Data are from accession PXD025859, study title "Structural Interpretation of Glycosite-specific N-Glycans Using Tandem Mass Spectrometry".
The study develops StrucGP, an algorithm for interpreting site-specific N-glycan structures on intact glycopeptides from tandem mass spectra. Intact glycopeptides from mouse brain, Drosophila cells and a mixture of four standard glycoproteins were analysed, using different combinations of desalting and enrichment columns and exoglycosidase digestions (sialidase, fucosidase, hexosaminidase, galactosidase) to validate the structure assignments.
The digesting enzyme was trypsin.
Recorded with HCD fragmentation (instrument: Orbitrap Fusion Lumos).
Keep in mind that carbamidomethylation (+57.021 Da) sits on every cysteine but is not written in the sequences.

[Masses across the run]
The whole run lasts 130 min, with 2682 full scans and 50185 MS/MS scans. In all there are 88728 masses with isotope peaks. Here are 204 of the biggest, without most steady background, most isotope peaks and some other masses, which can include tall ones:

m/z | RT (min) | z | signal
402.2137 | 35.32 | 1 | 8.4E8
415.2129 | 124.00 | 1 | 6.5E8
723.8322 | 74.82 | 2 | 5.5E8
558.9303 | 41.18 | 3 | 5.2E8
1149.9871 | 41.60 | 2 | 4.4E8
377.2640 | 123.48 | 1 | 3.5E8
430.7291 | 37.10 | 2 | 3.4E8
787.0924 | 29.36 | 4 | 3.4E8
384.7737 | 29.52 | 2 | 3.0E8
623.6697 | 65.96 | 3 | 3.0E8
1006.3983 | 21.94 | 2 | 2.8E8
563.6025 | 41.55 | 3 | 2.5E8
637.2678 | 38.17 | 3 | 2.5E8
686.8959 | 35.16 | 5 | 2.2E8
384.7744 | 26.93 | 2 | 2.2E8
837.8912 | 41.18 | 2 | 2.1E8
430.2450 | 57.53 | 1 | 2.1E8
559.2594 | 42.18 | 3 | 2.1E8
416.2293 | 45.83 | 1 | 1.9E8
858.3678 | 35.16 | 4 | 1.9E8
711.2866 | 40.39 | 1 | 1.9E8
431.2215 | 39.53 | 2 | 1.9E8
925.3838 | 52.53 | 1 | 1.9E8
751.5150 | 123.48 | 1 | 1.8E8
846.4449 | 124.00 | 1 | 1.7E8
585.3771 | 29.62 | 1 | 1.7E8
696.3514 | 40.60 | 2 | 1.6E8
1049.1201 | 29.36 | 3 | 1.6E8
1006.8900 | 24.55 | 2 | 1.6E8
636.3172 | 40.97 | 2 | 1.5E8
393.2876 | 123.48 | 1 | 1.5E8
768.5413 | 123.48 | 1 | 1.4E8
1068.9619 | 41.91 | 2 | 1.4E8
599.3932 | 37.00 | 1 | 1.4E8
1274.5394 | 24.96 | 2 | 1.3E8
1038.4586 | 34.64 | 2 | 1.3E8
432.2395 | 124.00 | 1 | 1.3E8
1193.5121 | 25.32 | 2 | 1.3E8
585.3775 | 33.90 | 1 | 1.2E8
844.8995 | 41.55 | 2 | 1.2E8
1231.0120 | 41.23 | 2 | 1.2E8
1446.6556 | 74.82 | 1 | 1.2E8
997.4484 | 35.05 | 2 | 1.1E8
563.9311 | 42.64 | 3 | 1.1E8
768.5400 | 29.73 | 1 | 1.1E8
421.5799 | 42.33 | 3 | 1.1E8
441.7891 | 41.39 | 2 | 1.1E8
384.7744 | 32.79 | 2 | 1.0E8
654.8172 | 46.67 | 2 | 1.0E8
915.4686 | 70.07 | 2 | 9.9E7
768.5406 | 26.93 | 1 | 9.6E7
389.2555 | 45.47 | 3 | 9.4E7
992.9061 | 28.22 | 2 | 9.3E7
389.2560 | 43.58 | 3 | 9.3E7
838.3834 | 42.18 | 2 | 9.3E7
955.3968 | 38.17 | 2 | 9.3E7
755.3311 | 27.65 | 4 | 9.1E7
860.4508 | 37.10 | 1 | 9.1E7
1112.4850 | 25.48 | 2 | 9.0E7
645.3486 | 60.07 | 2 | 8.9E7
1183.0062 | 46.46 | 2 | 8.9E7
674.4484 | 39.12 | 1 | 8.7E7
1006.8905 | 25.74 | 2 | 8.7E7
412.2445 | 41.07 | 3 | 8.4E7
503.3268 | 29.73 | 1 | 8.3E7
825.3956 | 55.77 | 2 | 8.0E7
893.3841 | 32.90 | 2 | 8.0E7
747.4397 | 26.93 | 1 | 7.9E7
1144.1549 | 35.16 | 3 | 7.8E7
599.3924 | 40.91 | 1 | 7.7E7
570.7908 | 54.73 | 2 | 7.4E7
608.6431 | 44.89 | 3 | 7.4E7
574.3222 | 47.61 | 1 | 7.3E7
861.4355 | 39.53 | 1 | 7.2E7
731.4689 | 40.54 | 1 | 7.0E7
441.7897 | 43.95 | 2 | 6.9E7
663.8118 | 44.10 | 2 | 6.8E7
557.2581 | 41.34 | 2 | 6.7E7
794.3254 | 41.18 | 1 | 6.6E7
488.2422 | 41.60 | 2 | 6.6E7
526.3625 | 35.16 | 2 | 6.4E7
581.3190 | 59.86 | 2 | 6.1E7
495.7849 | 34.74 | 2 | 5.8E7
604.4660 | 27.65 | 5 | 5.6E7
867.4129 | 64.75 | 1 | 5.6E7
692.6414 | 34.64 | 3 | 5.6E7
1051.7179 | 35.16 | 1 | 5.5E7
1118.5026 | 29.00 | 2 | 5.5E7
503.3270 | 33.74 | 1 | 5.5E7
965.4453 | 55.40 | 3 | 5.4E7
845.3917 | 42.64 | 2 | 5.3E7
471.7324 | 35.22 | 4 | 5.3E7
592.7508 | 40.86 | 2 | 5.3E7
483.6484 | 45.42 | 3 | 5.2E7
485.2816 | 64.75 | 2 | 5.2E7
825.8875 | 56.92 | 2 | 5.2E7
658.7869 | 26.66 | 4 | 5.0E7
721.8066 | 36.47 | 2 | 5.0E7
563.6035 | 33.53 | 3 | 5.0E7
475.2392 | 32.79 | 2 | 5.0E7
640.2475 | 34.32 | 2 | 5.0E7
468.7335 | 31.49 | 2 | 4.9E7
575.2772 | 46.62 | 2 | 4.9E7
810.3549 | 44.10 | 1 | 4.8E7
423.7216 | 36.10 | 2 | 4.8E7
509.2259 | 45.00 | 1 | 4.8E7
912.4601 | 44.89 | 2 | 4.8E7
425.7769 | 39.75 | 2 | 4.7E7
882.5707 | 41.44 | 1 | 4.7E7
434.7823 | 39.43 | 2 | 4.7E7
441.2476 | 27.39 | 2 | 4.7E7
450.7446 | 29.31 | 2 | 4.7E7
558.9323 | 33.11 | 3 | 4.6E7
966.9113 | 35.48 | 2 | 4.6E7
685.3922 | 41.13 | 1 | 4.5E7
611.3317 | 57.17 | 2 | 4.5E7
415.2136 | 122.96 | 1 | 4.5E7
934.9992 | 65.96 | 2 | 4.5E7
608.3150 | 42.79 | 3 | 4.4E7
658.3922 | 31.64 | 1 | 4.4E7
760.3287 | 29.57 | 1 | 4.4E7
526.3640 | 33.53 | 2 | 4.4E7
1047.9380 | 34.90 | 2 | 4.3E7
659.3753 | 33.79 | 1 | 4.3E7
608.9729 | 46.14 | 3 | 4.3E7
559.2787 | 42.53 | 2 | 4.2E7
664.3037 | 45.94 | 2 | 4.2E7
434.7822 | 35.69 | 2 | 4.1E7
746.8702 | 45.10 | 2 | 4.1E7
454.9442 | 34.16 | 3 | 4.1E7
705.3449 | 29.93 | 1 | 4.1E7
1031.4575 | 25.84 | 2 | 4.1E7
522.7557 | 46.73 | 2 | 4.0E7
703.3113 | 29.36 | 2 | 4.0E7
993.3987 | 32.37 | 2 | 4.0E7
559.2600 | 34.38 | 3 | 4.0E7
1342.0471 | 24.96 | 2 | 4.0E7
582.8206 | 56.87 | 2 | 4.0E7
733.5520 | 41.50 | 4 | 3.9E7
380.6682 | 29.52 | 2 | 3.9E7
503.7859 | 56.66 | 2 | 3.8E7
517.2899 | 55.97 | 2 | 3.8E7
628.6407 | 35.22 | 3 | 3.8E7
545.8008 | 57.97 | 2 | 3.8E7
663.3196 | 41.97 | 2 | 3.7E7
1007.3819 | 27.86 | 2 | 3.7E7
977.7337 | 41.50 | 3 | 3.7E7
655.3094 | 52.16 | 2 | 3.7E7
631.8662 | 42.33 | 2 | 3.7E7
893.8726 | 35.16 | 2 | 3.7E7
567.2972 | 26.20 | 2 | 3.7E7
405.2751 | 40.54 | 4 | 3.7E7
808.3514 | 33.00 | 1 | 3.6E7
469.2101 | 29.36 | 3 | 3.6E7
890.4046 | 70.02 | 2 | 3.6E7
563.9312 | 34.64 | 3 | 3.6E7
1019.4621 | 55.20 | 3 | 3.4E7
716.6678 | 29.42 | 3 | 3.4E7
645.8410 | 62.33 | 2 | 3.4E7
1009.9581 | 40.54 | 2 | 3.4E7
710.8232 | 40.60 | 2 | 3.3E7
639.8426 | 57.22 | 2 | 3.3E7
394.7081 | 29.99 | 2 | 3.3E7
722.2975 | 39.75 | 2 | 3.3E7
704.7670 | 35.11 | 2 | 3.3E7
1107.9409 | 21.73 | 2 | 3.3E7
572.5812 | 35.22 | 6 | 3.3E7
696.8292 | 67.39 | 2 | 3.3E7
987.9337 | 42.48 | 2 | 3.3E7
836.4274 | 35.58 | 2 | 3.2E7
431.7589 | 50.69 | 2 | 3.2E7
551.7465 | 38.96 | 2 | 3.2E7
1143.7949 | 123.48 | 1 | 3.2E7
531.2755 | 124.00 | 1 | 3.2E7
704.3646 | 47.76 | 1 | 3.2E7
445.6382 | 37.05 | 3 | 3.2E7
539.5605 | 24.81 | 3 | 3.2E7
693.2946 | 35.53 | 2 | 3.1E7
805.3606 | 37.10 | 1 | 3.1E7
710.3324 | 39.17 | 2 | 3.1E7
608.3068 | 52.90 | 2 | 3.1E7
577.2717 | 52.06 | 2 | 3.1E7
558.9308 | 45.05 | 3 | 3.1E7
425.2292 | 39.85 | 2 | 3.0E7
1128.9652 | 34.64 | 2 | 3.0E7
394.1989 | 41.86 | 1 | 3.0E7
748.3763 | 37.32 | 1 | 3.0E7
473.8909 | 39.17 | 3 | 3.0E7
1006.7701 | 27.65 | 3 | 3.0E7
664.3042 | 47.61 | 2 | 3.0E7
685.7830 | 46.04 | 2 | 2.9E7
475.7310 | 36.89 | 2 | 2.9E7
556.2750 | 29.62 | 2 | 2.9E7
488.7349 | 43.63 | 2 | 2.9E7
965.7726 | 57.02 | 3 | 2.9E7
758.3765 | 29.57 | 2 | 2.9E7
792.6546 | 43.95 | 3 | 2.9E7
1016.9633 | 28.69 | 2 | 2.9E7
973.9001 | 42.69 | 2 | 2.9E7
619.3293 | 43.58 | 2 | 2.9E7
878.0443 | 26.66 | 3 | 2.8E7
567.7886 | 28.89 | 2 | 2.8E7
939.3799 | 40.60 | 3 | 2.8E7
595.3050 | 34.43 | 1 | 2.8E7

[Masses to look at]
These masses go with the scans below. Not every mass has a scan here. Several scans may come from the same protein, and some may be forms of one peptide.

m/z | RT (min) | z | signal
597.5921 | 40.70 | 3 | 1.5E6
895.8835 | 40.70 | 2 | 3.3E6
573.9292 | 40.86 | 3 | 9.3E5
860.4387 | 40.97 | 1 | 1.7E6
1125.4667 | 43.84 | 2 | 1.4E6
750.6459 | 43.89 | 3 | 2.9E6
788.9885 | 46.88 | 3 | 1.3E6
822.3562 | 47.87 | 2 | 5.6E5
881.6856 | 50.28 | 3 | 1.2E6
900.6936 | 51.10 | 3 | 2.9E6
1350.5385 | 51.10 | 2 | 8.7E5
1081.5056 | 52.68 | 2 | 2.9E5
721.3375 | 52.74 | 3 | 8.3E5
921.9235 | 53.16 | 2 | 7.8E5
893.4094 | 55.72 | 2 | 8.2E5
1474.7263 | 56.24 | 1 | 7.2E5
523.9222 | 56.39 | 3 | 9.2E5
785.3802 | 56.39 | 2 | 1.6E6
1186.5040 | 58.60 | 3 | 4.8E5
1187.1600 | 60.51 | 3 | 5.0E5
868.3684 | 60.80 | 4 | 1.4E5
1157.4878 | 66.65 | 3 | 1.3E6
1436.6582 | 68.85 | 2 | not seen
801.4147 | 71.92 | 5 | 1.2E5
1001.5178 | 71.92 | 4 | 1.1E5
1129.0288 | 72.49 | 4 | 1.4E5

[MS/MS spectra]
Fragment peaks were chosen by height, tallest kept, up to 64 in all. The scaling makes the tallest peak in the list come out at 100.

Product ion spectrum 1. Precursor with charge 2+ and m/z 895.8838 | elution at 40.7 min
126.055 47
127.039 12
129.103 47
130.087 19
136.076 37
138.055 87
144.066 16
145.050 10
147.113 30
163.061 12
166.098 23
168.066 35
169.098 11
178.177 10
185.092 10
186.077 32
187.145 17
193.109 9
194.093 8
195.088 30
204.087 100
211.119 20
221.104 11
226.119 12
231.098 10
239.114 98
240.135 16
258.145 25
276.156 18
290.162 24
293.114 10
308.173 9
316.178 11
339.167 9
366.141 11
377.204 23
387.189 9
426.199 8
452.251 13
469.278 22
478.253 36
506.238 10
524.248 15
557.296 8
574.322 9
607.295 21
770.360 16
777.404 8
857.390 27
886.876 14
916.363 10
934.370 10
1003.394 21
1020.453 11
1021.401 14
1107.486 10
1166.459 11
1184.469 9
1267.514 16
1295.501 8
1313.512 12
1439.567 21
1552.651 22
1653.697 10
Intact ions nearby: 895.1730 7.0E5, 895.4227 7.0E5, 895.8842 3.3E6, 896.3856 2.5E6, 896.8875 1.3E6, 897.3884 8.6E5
Candidate sequences: {"HTLGDCSYSYETTEK": "99%"}
Peak labels: 129.103 (y1-H2O) | 130.087 (y1-NH3) | 136.076 (imm(Y)) | 147.113 (y1) | 211.119 (a2) | 221.104 (b2-H2O) | 231.098 (int ET) | 239.114 (b2) | 258.145 (y2-H2O) | 276.156 (y2) | 293.114 (int YE) | 377.204 (y3) | 387.189 (int TLGD) | 478.253 (y4) | 506.238 (b5-H2O) | 524.248 (b5) | 607.295 (y5) | 770.360 (y6) | 857.390 (y7) | 886.876 (parent-H2O^2+) | 916.363 (b8-H2O) | 934.370 (b8) | 1003.394 (b9-H2O) | 1020.453 (y8) | 1021.401 (b9) | 1107.486 (y9) | 1166.459 (b10-H2O) | 1184.469 (b10) | 1267.514 (y10) | 1295.501 (b11-H2O) | 1313.512 (b11) | 1439.567 (y12) | 1552.651 (y13) | 1653.697 (y14)

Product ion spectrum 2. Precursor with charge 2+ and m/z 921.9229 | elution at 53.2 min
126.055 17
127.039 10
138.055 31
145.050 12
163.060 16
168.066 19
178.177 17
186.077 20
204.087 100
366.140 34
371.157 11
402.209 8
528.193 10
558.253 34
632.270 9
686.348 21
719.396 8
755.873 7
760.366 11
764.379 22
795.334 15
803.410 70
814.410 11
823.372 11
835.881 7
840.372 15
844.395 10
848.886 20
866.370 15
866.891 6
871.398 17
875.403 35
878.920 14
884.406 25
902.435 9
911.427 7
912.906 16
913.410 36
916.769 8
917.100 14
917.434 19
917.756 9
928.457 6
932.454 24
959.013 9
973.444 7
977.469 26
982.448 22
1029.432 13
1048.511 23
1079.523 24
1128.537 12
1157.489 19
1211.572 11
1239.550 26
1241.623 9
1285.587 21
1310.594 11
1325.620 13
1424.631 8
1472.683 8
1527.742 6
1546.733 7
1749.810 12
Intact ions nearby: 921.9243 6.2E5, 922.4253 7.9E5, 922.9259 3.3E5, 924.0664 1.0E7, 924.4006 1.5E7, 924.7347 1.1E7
Candidate sequences: {"TPGDFNYAYQKPENAAG": "99%"}
Peak labels: 371.157 (b4) | 558.253 (y6) | 632.270 (b6) | 686.348 (y7) | 795.334 (b7) | 814.410 (y8) | 840.372 (b15-NH3^2+) | 848.886 (b15^2+) | 866.370 (b8) | 871.398 (y16^2+) | 875.403 (b16-H2O^2+) | 884.406 (b16^2+) | 912.906 (parent-H2O^2+) | 913.410 (parent-NH3^2+) | 977.469 (y9) | 1029.432 (b9) | 1048.511 (y10) | 1157.489 (b10) | 1211.572 (y11) | 1285.587 (b11) | 1325.620 (y12) | 1472.683 (y13)

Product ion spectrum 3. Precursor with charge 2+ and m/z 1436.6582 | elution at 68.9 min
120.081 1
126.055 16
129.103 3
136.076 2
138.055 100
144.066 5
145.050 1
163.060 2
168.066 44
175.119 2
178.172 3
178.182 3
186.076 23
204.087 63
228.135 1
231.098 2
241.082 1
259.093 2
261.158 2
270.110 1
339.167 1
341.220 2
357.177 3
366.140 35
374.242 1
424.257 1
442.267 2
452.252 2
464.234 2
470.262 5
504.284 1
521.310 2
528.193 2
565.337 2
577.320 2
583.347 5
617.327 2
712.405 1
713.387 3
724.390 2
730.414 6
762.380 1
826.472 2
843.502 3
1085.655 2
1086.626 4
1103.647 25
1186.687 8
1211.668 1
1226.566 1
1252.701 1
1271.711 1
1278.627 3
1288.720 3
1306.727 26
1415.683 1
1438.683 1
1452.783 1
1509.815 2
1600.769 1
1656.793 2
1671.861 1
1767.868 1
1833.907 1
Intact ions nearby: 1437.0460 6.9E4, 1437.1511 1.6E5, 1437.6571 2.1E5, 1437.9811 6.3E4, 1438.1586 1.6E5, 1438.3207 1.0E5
Candidate sequences: {"ELNILFLNK plus an N-glycan near 1769 Da; its composition is open": "90%"}
Peak labels: 120.081 (imm(F)) | 129.103 (y1-H2O) | 138.055 (oxonium HexNAc fragment) | 144.066 (oxonium HexNAc fragment) | 168.066 (oxonium HexNAc-2H2O) | 186.076 (oxonium HexNAc-H2O) | 204.087 (oxonium HexNAc) | 228.135 (int LN) | 261.158 (y2) | 339.167 (b3-H2O) | 341.220 (int LNI) | 357.177 (b3) | 366.140 (oxonium HexHexNAc) | 374.242 (y3) | 442.267 (a4) | 452.252 (b4-H2O) | 470.262 (b4) | 504.284 (y4-NH3) | 521.310 (y4) | 528.193 (oxonium Hex2HexNAc) | 565.337 (b5-H2O) | 583.347 (b5) | 712.405 (b6-H2O) | 713.387 (b6-NH3) | 730.414 (b6) | 826.472 (b7-NH3) | 843.502 (b7) | 1103.647 (Y0) | 1306.727 (Y1) | 1452.783 (Y1+Fuc) | 1509.815 (Y2) | 1671.861 (Y3) | 1833.907 (Y4)

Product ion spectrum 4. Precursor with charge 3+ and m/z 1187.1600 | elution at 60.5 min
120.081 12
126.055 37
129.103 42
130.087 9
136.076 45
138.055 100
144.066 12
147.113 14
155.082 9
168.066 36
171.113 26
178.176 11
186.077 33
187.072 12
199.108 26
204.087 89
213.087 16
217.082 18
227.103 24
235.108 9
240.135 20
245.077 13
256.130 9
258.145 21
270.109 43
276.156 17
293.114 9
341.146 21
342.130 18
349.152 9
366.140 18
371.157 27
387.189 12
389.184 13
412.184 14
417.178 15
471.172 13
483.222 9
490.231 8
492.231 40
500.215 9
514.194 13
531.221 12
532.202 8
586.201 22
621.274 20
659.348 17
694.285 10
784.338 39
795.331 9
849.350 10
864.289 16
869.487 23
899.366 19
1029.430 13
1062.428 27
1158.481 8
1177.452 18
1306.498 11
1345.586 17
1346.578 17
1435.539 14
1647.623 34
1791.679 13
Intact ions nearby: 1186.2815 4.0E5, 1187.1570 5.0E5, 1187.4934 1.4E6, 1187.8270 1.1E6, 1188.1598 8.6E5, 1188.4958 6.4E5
Relative to scan 2, the neutral mass is about 1716.63 Da heavier. The peaks in common include scan 2's b4, b7 and b9.
Candidate sequences: {"TPGDFNYAYQ[Deamidated]KPENAAGSPDEEDYDYESQ[Deamidated]EK": "70%", "TPGDFNYAYQKPENAAGSPDEEDYDYESQ[Deamidated]EK picked at isotope +1": "15%", "TPGDFNYAYQKPEN[Deamidated]AAGSPDEEDYDYESQ[Deamidated]EK": "10%"}
Peak labels (first sequence): 120.081 (imm(F)) | 129.103 (y1-H2O) | 130.087 (y1-NH3) | 136.076 (imm(Y)) | 147.113 (y1) | 171.113 (a2) | 199.108 (b2) | 256.130 (b3) | 258.145 (y2-H2O) | 270.109 (int PGD) | 276.156 (y2) | 341.146 (int PEN) | 342.130 (int PDE) | 349.152 (int NYA) | 371.157 (b4) | 387.189 (y3-H2O) | 412.184 (int PENA) | 417.178 (int PGDF) | 471.172 (int PDEE) | 483.222 (int PENAA) | 492.231 (y4) | 500.215 (b5-H2O) | 531.221 (int PGDFN) | 586.201 (int PDEED) | 621.274 (y5) | 694.285 (int PGDFNY) | 784.338 (y6) | 795.331 (b7) | 849.350 (b8-NH3) | 899.366 (y7) | 1029.430 (b9) | 1062.428 (y8) | 1158.481 (b10) | 1177.452 (y9) | 1306.498 (y10) | 1435.539 (y11) | 1647.623 (y13) | 1791.679 (y15)

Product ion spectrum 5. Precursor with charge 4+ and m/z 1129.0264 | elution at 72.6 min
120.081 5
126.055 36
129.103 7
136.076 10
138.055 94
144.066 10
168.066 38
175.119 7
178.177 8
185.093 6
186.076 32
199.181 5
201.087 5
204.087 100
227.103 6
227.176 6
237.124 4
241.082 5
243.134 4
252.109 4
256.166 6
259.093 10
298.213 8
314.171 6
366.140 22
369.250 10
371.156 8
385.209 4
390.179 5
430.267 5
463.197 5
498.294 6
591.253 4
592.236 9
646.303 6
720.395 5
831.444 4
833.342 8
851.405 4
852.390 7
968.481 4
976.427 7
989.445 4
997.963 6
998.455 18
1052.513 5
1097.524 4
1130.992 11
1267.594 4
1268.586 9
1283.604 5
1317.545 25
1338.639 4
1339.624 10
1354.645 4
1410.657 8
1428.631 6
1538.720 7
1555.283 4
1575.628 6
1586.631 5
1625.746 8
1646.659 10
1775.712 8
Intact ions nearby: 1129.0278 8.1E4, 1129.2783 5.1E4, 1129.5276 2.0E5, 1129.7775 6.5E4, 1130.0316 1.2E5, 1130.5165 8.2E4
Candidate sequences: no reliable match

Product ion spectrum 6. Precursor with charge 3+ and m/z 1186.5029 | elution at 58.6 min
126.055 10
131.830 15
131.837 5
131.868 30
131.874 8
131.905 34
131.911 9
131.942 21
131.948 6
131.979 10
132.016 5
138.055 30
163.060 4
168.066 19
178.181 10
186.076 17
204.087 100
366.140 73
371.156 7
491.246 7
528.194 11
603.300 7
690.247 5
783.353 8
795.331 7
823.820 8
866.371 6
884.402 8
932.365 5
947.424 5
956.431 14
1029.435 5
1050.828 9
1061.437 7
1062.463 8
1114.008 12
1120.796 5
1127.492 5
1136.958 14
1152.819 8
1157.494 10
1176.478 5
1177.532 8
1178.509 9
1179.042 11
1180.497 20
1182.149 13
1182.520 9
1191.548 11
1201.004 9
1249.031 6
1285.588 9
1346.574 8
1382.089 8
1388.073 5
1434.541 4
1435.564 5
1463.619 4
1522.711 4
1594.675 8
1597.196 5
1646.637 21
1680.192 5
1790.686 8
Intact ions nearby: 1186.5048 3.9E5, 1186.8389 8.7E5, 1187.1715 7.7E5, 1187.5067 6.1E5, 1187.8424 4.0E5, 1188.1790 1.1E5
Relative to scan 2, this peptide measures about 1714.66 Da heavier. The peaks in common include that scan's b4, b7, b8, b9, b10, b11 and b16^2+.
Candidate sequences: {"TPGDFNYAYQKPENAAGSPDEEDYDYESQEK": "99%"}
Peak labels: 371.156 (b4) | 491.246 (y4) | 783.353 (y6) | 795.331 (b7) | 823.820 (y13^2+) | 866.371 (b8) | 884.402 (b16^2+) | 947.424 (b18-H2O^2+) | 956.431 (b18^2+) | 1029.435 (b9) | 1061.437 (y8) | 1062.463 (b20^2+) | 1136.958 (y20^2+) | 1152.819 (y30^3+) | 1157.494 (b10) | 1176.478 (y9) | 1180.497 (parent-H2O^3+) | 1182.520 (b22-H2O^2+) | 1201.004 (y21^2+) | 1249.031 (b23^2+) | 1285.588 (b11) | 1346.574 (y23^2+) | 1382.089 (y24^2+) | 1388.073 (b25^2+) | 1434.541 (y11) | 1463.619 (y25^2+) | 1646.637 (y13) | 1680.192 (y29^2+) | 1790.686 (y15)

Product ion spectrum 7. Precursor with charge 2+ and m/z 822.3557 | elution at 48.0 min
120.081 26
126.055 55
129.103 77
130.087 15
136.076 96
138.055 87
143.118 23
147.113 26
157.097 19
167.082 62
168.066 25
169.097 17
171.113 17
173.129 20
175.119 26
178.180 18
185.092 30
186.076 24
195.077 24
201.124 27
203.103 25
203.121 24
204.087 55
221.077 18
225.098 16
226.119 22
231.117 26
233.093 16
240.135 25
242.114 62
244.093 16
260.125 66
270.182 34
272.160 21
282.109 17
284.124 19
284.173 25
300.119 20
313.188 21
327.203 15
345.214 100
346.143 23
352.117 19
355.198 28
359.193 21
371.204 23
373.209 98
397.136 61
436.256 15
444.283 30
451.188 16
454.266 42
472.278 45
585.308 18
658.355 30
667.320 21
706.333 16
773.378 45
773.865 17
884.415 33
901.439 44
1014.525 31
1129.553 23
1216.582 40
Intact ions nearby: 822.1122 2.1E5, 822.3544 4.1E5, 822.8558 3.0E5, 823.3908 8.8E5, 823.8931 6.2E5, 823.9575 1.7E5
Candidate sequences: {"YS[Phospho]PSDIQDSSLSHK": "98%"}
Peak labels: 129.103 (y1-H2O) | 130.087 (y1-NH3) | 136.076 (imm(Y)) | 147.113 (y1) | 233.093 (b2-H3PO4) | 282.109 (int PSD-H2O) | 284.173 (y2) | 300.119 (int PSD) | 371.204 (y3) | 658.355 (y6) | 773.378 (y7) | 884.415 (y8-NH3) | 901.439 (y8) | 1014.525 (y9) | 1129.553 (y10) | 1216.582 (y11)

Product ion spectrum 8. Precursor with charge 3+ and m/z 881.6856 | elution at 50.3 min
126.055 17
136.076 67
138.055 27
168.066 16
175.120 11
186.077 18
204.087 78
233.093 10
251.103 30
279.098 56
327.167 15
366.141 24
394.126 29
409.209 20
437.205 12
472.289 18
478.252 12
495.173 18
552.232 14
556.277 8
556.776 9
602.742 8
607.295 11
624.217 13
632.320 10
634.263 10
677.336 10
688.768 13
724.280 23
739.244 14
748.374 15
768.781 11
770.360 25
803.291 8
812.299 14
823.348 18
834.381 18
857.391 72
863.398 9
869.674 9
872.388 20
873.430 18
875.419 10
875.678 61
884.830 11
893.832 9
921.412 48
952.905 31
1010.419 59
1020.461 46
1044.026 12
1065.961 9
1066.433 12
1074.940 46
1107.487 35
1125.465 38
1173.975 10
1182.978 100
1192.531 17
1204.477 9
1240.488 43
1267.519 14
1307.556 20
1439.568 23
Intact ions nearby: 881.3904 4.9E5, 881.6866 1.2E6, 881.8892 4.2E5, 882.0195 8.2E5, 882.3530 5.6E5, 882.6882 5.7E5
Relative to scan 1, this peptide measures about 852.28 Da heavier. The peaks in common include scan 1's y4, y5, y6, y7, y8, y9, y10 and y12.
Candidate sequences: {"YDDTEDGGHTLGDCSYSYETTEK": "99%"}
Peak labels: 136.076 (imm(Y)) | 251.103 (a2) | 279.098 (b2) | 394.126 (b3) | 478.252 (y4) | 495.173 (b4) | 602.742 (b11^2+) | 607.295 (y5) | 624.217 (b5) | 634.263 (y10^2+) | 688.768 (b13^2+) | 739.244 (b6) | 768.781 (b14^2+) | 770.360 (y6) | 803.291 (b15-H2O^2+) | 812.299 (b15^2+) | 857.391 (y7) | 875.678 (parent-H2O^3+) | 884.830 (b16-H2O^2+) | 893.832 (b16^2+) | 952.905 (y17^2+) | 1010.419 (y18^2+) | 1020.461 (y8) | 1066.433 (y19-NH3^2+) | 1074.940 (y19^2+) | 1107.487 (y9) | 1125.465 (y20^2+) | 1173.975 (y21-H2O^2+) | 1182.978 (y21^2+) | 1204.477 (b11) | 1240.488 (y22^2+) | 1267.519 (y10) | 1439.568 (y12)

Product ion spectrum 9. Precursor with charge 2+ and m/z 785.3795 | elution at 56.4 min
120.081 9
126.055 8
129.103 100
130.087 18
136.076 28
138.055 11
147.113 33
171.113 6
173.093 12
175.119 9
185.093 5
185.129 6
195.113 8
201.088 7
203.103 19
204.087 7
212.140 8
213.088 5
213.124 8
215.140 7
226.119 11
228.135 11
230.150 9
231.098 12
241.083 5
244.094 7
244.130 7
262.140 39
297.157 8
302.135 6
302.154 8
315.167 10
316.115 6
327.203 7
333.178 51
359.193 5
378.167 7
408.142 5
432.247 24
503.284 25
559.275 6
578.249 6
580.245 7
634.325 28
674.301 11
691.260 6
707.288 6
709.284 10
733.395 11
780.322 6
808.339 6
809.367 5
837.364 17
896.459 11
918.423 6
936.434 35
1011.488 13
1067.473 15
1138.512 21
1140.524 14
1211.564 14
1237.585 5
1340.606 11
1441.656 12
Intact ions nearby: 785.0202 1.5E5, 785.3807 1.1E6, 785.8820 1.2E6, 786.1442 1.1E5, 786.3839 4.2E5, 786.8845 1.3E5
Candidate sequences: {"KTEAEDYVMAVADK": "99%"}
Peak labels: 129.103 (y1-H2O) | 130.087 (y1-NH3) | 136.076 (imm(Y)) | 147.113 (y1) | 171.113 (int AV) | 173.093 (int EA-CO) | 201.088 (int EA) | 203.103 (int TE-CO) | 212.140 (b2-H2O) | 213.088 (int TE-H2O) | 213.124 (b2-NH3) | 230.150 (b2) | 231.098 (int TE) | 244.130 (y2-H2O) | 262.140 (y2) | 302.135 (int TEA) | 302.154 (int VMA) | 315.167 (y3-H2O) | 316.115 (int AED) | 333.178 (y3) | 359.193 (b3) | 378.167 (int DYV) | 408.142 (int EDY) | 432.247 (y4) | 503.284 (y5) | 559.275 (b5) | 634.325 (y6) | 674.301 (b6) | 733.395 (y7) | 809.367 (a7) | 837.364 (b7) | 896.459 (y8) | 918.423 (b8-H2O) | 936.434 (b8) | 1011.488 (y9) | 1067.473 (b9) | 1138.512 (b10) | 1140.524 (y10) | 1211.564 (y11) | 1237.585 (b11) | 1340.606 (y12) | 1441.656 (y13)

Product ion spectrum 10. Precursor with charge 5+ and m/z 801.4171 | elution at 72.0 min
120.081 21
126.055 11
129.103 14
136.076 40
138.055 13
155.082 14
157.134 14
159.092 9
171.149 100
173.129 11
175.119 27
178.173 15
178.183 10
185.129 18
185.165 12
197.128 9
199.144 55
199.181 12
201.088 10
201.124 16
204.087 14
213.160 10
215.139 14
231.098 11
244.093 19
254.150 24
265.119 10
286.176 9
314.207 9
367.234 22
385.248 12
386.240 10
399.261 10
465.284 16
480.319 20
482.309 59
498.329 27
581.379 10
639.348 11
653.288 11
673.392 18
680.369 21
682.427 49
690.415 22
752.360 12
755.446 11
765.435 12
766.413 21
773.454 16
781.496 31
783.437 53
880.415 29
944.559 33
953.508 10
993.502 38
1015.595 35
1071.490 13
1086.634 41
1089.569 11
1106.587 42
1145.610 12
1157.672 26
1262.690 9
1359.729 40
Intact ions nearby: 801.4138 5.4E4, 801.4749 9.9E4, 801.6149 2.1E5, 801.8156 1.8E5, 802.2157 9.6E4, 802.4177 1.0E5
Candidate sequences: {"VVLAETTNAHATLTGLHYYHQDWSHAAAYVTVPPLR": "90%"}
Peak labels: 136.076 (imm(Y)) | 157.134 (int LA-CO) | 159.092 (imm(W)) | 171.149 (a2) | 173.129 (int VT-CO) | 175.119 (y1) | 185.129 (int LA) | 185.165 (int VL-CO) | 197.128 (int VP) | 199.144 (b2) | 201.088 (int AE) | 201.124 (int VT) | 213.160 (int VL) | 215.139 (int TL) | 231.098 (int ET) | 244.093 (int QD) | 286.176 (int ATL) | 385.248 (int LTGL) | 465.284 (y4-NH3) | 482.309 (y4) | 581.379 (y5) | 682.427 (y6) | 781.496 (y7) | 944.559 (y8) | 1015.595 (y9) | 1086.634 (y10) | 1089.569 (b11-H2O) | 1157.672 (y11)

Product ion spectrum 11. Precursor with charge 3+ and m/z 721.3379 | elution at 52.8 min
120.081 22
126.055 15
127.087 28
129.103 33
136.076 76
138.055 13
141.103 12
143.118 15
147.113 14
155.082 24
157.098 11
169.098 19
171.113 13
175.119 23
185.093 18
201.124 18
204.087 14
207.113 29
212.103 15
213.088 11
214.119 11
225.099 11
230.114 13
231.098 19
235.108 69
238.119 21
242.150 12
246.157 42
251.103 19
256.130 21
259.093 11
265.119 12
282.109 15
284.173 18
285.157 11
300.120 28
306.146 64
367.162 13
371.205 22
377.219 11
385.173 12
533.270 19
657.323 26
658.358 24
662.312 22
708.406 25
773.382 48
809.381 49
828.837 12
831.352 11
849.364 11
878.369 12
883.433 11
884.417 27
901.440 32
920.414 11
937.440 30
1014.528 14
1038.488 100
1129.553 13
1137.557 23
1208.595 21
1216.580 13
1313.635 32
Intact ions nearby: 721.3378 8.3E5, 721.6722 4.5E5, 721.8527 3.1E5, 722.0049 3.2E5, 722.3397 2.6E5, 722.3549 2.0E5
Compared with scan 7, this peptide measures about 518.30 Da heavier. Recurring here: that scan's y2, y3, y6, y7, y8, y9, y10 and y11.
Candidate sequences: {"GPTEVDYSPSDIQDSSLSHK": "99%"}
Peak labels: 127.087 (a2) | 129.103 (y1-H2O) | 136.076 (imm(Y)) | 147.113 (y1) | 155.082 (b2) | 238.119 (b3-H2O) | 256.130 (b3) | 282.109 (int PSD-H2O) | 284.173 (y2) | 300.120 (int PSD) | 367.162 (b4-H2O) | 371.205 (y3) | 385.173 (b4) | 657.323 (y12^2+) | 658.358 (y6) | 773.382 (y7) | 831.352 (b8-H2O) | 849.364 (b8) | 883.433 (y8-H2O) | 884.417 (y8-NH3) | 901.440 (y8) | 1014.528 (y9) | 1129.553 (y10) | 1216.580 (y11) | 1313.635 (y12)

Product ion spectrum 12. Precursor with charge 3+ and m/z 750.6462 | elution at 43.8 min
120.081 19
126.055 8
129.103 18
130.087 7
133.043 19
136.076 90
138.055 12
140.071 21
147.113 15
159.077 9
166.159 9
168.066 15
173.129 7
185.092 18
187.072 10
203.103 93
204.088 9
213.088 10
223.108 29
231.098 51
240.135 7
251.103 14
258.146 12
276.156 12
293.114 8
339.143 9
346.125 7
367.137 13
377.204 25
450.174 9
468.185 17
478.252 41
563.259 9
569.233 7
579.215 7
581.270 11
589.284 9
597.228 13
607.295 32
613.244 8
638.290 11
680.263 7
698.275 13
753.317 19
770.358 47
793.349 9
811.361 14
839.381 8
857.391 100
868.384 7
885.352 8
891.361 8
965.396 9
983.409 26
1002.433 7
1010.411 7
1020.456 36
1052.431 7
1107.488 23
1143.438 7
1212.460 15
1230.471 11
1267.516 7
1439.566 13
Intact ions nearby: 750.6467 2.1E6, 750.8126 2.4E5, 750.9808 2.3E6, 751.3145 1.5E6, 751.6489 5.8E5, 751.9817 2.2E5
Against scan 8, this peptide measures about 393.12 Da lighter. Shared peaks include that scan's y5, y6, y7, y8, y9, y10, y12 and y18^2+. Shifted by that mass: scan 8's b5 to 231.098 (b2 here), b6 to 346.125 (b3 here), b11 to 811.361 (b8 here).
Candidate sequences: {"TEDGGHTLGDCSYSYETTEK": "99%"}
Peak labels: 129.103 (y1-H2O) | 130.087 (y1-NH3) | 133.043 (imm(C(cam))) | 136.076 (imm(Y)) | 147.113 (y1) | 203.103 (a2) | 213.088 (b2-H2O) | 223.108 (int SY-CO) | 231.098 (b2) | 251.103 (int SY) | 258.146 (y2-H2O) | 276.156 (y2) | 293.114 (int YE) | 346.125 (b3) | 367.137 (int DGGH) | 377.204 (y3) | 478.252 (y4) | 569.233 (a6) | 579.215 (b6-H2O) | 589.284 (y5-H2O) | 597.228 (b6) | 607.295 (y5) | 680.263 (b7-H2O) | 698.275 (b7) | 770.358 (y6) | 793.349 (b8-H2O) | 811.361 (b8) | 839.381 (y7-H2O) | 857.391 (y7) | 868.384 (b9) | 965.396 (b10-H2O) | 983.409 (b10) | 1010.411 (y18^2+) | 1020.456 (y8) | 1107.488 (y9) | 1143.438 (b11) | 1212.460 (b12-H2O) | 1230.471 (b12) | 1267.516 (y10) | 1439.566 (y12)

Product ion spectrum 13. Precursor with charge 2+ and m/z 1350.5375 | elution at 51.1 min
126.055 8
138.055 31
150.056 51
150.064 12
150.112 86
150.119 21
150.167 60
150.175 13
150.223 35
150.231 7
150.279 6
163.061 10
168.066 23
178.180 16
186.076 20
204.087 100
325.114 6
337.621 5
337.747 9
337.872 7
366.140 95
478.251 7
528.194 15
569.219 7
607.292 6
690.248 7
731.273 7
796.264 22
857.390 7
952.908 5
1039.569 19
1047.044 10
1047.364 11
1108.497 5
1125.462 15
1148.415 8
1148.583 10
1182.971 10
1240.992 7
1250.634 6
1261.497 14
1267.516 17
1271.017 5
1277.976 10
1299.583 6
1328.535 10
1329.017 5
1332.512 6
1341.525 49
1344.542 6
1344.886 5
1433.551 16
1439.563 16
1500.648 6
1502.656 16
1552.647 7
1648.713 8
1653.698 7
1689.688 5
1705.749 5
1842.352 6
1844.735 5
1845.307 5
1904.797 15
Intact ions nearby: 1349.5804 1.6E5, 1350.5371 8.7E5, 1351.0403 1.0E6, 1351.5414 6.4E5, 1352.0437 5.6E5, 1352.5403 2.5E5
Compared with scan 8, the neutral mass is about 57.03 Da heavier. Shared peaks include that scan's y4, y5, y7, y10, y12, y17^2+, y20^2+ and y21^2+. Shifted by that mass: scan 8's b6 to 796.264 (b7 here), b11 to 1261.497 (b12 here).
Candidate sequences: {"GYDDTEDGGHTLGDCSYSYETTEK": "90%"}
Peak labels: 478.251 (y4) | 607.292 (y5) | 796.264 (b7) | 857.390 (y7) | 952.908 (y17^2+) | 1047.364 (b10) | 1125.462 (y20^2+) | 1148.415 (b11) | 1182.971 (y21^2+) | 1261.497 (b12) | 1267.516 (y10) | 1341.525 (parent-H2O^2+) | 1433.551 (b14) | 1439.563 (y12) | 1552.647 (y13) | 1653.698 (y14) | 1904.797 (y17)

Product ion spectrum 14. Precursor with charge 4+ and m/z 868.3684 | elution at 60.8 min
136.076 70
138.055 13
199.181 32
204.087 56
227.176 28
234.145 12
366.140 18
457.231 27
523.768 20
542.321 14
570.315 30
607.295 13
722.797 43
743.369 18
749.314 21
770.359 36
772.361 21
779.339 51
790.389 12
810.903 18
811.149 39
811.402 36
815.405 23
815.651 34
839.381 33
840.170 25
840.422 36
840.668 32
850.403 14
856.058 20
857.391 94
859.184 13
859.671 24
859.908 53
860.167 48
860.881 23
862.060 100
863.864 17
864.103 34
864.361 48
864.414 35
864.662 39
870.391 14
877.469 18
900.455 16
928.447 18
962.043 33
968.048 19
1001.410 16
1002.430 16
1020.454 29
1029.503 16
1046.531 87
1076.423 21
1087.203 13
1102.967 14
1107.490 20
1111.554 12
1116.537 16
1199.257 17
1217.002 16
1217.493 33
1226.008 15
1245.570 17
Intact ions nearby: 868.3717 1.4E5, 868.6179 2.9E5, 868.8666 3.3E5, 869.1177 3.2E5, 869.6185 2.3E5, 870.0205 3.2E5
Compared with scan 8, this peptide measures about 827.41 Da heavier. Recurring here: that scan's y5, y6, y7, y8 and y9. Shifted by that mass, divided by the ion's charge: that scan's b15^2+ to 1226.008 (b23^2+ here).
Candidate sequences: {"LLDDISNGYDDTEDGGHTLGDCSYSYETTEK": "90%"}
Peak labels: 136.076 (imm(Y)) | 199.181 (a2) | 227.176 (b2) | 457.231 (b4) | 542.321 (a5) | 570.315 (b5) | 607.295 (y5) | 770.359 (y6) | 839.381 (y7-H2O) | 857.391 (y7) | 863.864 (parent-H2O^4+) | 864.103 (parent-NH3^4+) | 864.361 (parent-NH3^4+ M+1) | 1001.410 (y18-H2O^2+) | 1020.454 (y8) | 1107.490 (y9) | 1217.002 (b23-H2O^2+) | 1217.493 (b23-NH3^2+) | 1226.008 (b23^2+)

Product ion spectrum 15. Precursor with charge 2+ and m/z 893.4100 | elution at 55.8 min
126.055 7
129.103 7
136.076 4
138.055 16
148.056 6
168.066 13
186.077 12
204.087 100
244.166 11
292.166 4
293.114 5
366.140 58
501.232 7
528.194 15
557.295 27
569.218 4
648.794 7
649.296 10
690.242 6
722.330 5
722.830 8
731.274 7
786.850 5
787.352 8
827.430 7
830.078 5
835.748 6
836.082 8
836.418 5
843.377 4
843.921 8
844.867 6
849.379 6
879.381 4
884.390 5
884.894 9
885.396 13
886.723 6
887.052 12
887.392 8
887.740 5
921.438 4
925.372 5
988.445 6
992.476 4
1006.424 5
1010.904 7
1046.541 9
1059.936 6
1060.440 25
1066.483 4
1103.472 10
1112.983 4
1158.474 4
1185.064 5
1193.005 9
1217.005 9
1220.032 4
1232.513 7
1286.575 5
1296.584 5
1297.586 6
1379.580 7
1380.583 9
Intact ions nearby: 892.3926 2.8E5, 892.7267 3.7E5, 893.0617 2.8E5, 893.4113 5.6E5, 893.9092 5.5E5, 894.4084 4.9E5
Candidate sequences: {"TPGDFNYAYQKPENAA": "60%"}
Peak labels: 136.076 (imm(Y)) | 501.232 (y5) | 884.390 (parent-H2O^2+) | 884.894 (parent-NH3^2+) | 885.396 (parent-NH3^2+ M+1)

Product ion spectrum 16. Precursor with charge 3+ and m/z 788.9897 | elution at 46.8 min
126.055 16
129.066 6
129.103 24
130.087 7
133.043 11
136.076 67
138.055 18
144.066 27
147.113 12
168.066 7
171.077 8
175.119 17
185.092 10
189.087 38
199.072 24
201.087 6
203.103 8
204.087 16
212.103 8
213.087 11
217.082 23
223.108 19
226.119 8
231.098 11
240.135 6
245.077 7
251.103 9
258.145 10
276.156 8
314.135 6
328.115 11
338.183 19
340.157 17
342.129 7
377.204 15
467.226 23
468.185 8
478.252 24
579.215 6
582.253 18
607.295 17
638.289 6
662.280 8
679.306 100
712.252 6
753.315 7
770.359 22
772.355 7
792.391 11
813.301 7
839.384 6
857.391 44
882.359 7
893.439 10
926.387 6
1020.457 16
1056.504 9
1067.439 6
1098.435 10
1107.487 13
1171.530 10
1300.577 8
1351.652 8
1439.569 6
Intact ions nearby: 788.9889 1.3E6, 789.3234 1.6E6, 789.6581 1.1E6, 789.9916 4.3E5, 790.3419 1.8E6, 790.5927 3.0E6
Against scan 12, this peptide measures about 115.03 Da heavier. Recurring here: scan 12's y3, y4, y5, y6, y7, y8, y9 and y12. Shifted by that mass: scan 12's b6 to 712.252 (b7 here), b7 to 813.301 (b8 here), b8 to 926.387 (b9 here), b10 to 1098.435 (b11 here).
Candidate sequences: {"DTEDGGHTLGDCSYSYETTEK": "99%"}
Peak labels: 129.103 (y1-H2O) | 130.087 (y1-NH3) | 133.043 (imm(C(cam))) | 136.076 (imm(Y)) | 147.113 (y1) | 185.092 (int TT-H2O) | 189.087 (a2) | 199.072 (b2-H2O) | 203.103 (int TT) | 213.087 (int TE-H2O) | 217.082 (b2) | 223.108 (int SY-CO) | 231.098 (int TE) | 245.077 (int ED) | 251.103 (int SY) | 258.145 (y2-H2O) | 276.156 (y2) | 328.115 (b3-H2O) | 377.204 (y3) | 478.252 (y4) | 607.295 (y5) | 712.252 (b7) | 770.359 (y6) | 813.301 (b8) | 839.384 (y7-H2O) | 857.391 (y7) | 926.387 (b9) | 1020.457 (y8) | 1098.435 (b11) | 1107.487 (y9) | 1439.569 (y12)

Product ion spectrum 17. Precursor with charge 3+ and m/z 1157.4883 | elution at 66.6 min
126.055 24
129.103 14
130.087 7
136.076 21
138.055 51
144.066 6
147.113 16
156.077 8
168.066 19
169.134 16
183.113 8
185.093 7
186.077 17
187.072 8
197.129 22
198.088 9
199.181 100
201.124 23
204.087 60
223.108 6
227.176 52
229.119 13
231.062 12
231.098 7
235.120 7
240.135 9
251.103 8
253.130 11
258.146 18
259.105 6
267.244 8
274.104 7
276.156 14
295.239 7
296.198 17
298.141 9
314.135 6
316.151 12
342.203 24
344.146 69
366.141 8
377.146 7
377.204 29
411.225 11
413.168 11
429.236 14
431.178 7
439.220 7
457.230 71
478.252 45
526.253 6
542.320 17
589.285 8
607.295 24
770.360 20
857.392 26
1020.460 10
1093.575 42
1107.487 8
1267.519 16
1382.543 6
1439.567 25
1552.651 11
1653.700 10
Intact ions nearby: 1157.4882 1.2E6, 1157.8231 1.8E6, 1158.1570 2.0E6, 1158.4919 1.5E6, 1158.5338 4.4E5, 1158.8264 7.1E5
Same neutral mass as scan 14, at another charge, but 6 min later. Shared peaks include that scan's b2, b4, y5, y6, y7, y8 and y9.
Candidate sequences: {"LLDDISNGYDDTEDGGHTLGDCSYSYETTEK": "99%"}
Peak labels: 129.103 (y1-H2O) | 130.087 (y1-NH3) | 136.076 (imm(Y)) | 147.113 (y1) | 183.113 (int IS-H2O) | 199.181 (a2) | 201.124 (int IS) | 223.108 (int SY-CO) | 227.176 (b2) | 229.119 (int LD) | 231.062 (int DD) | 231.098 (int TE) | 251.103 (int SY) | 258.146 (y2-H2O) | 259.105 (int SNG) | 276.156 (y2) | 298.141 (int DIS-H2O) | 316.151 (int DIS) | 342.203 (b3) | 344.146 (int LDD) | 377.204 (y3) | 429.236 (a4) | 431.178 (int DDIS) | 439.220 (b4-H2O) | 457.230 (b4) | 478.252 (y4) | 589.285 (y5-H2O) | 607.295 (y5) | 770.360 (y6) | 857.392 (y7) | 1020.460 (y8) | 1107.487 (y9) | 1267.519 (y10) | 1382.543 (y11) | 1439.567 (y12) | 1552.651 (y13) | 1653.700 (y14)

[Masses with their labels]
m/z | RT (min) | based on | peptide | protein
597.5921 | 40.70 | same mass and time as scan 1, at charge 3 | HTLGDCSYSYETTEK | Map1b
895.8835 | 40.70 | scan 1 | HTLGDCSYSYETTEK | Map1b
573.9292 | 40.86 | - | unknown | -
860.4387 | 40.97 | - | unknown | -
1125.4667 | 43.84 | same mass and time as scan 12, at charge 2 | TEDGGHTLGDCSYSYETTEK | Map1b
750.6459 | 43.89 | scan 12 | TEDGGHTLGDCSYSYETTEK | Map1b
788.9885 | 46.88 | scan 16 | DTEDGGHTLGDCSYSYETTEK | Map1b
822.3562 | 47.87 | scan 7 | YS[Phospho]PSDIQDSSLSHK | Map1b
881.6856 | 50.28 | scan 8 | YDDTEDGGHTLGDCSYSYETTEK | Map1b
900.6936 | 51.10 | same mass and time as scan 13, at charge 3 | GYDDTEDGGHTLGDCSYSYETTEK | Map1b
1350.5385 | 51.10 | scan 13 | GYDDTEDGGHTLGDCSYSYETTEK | Map1b
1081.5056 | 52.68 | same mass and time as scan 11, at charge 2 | GPTEVDYSPSDIQDSSLSHK | Map1b
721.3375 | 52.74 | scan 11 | GPTEVDYSPSDIQDSSLSHK | Map1b
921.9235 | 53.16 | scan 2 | TPGDFNYAYQKPENAAG | Map1b
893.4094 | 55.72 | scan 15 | TPGDFNYAYQKPENAA (uncertain) | Map1b, if the peptide is right
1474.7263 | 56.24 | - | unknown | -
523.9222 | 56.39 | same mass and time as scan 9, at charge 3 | KTEAEDYVMAVADK | Map1b
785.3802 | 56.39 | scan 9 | KTEAEDYVMAVADK | Map1b
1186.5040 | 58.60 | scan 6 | TPGDFNYAYQKPENAAGSPDEEDYDYESQEK | Map1b
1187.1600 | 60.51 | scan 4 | TPGDFNYAYQ[Deamidated]KPENAAGSPDEEDYDYESQ[Deamidated]EK (modification uncertain) | Map1b
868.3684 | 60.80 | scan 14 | LLDDISNGYDDTEDGGHTLGDCSYSYETTEK | Map1b
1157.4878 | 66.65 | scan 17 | LLDDISNGYDDTEDGGHTLGDCSYSYETTEK | Map1b
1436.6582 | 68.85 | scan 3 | ELNILFLNK plus an N-glycan near 1769 Da; its composition is open | Cadm2
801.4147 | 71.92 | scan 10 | VVLAETTNAHATLTGLHYYHQDWSHAAAYVTVPPLR | Dpysl5
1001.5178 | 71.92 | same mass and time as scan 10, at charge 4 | VVLAETTNAHATLTGLHYYHQDWSHAAAYVTVPPLR | Dpysl5
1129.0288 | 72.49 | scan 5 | unknown | -

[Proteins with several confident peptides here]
- Scans 1, 2, 4, 6, 7, 8, 9, 11, 12, 13, 14, 16 and 17: 11 peptides of Microtubule-associated protein 1B (Map1b, P14873). These scans cover residues 1035-1048, 1679-1698, 1860-1890 and 1979-2009 of its 2464 residues. Scan 15 may belong here too.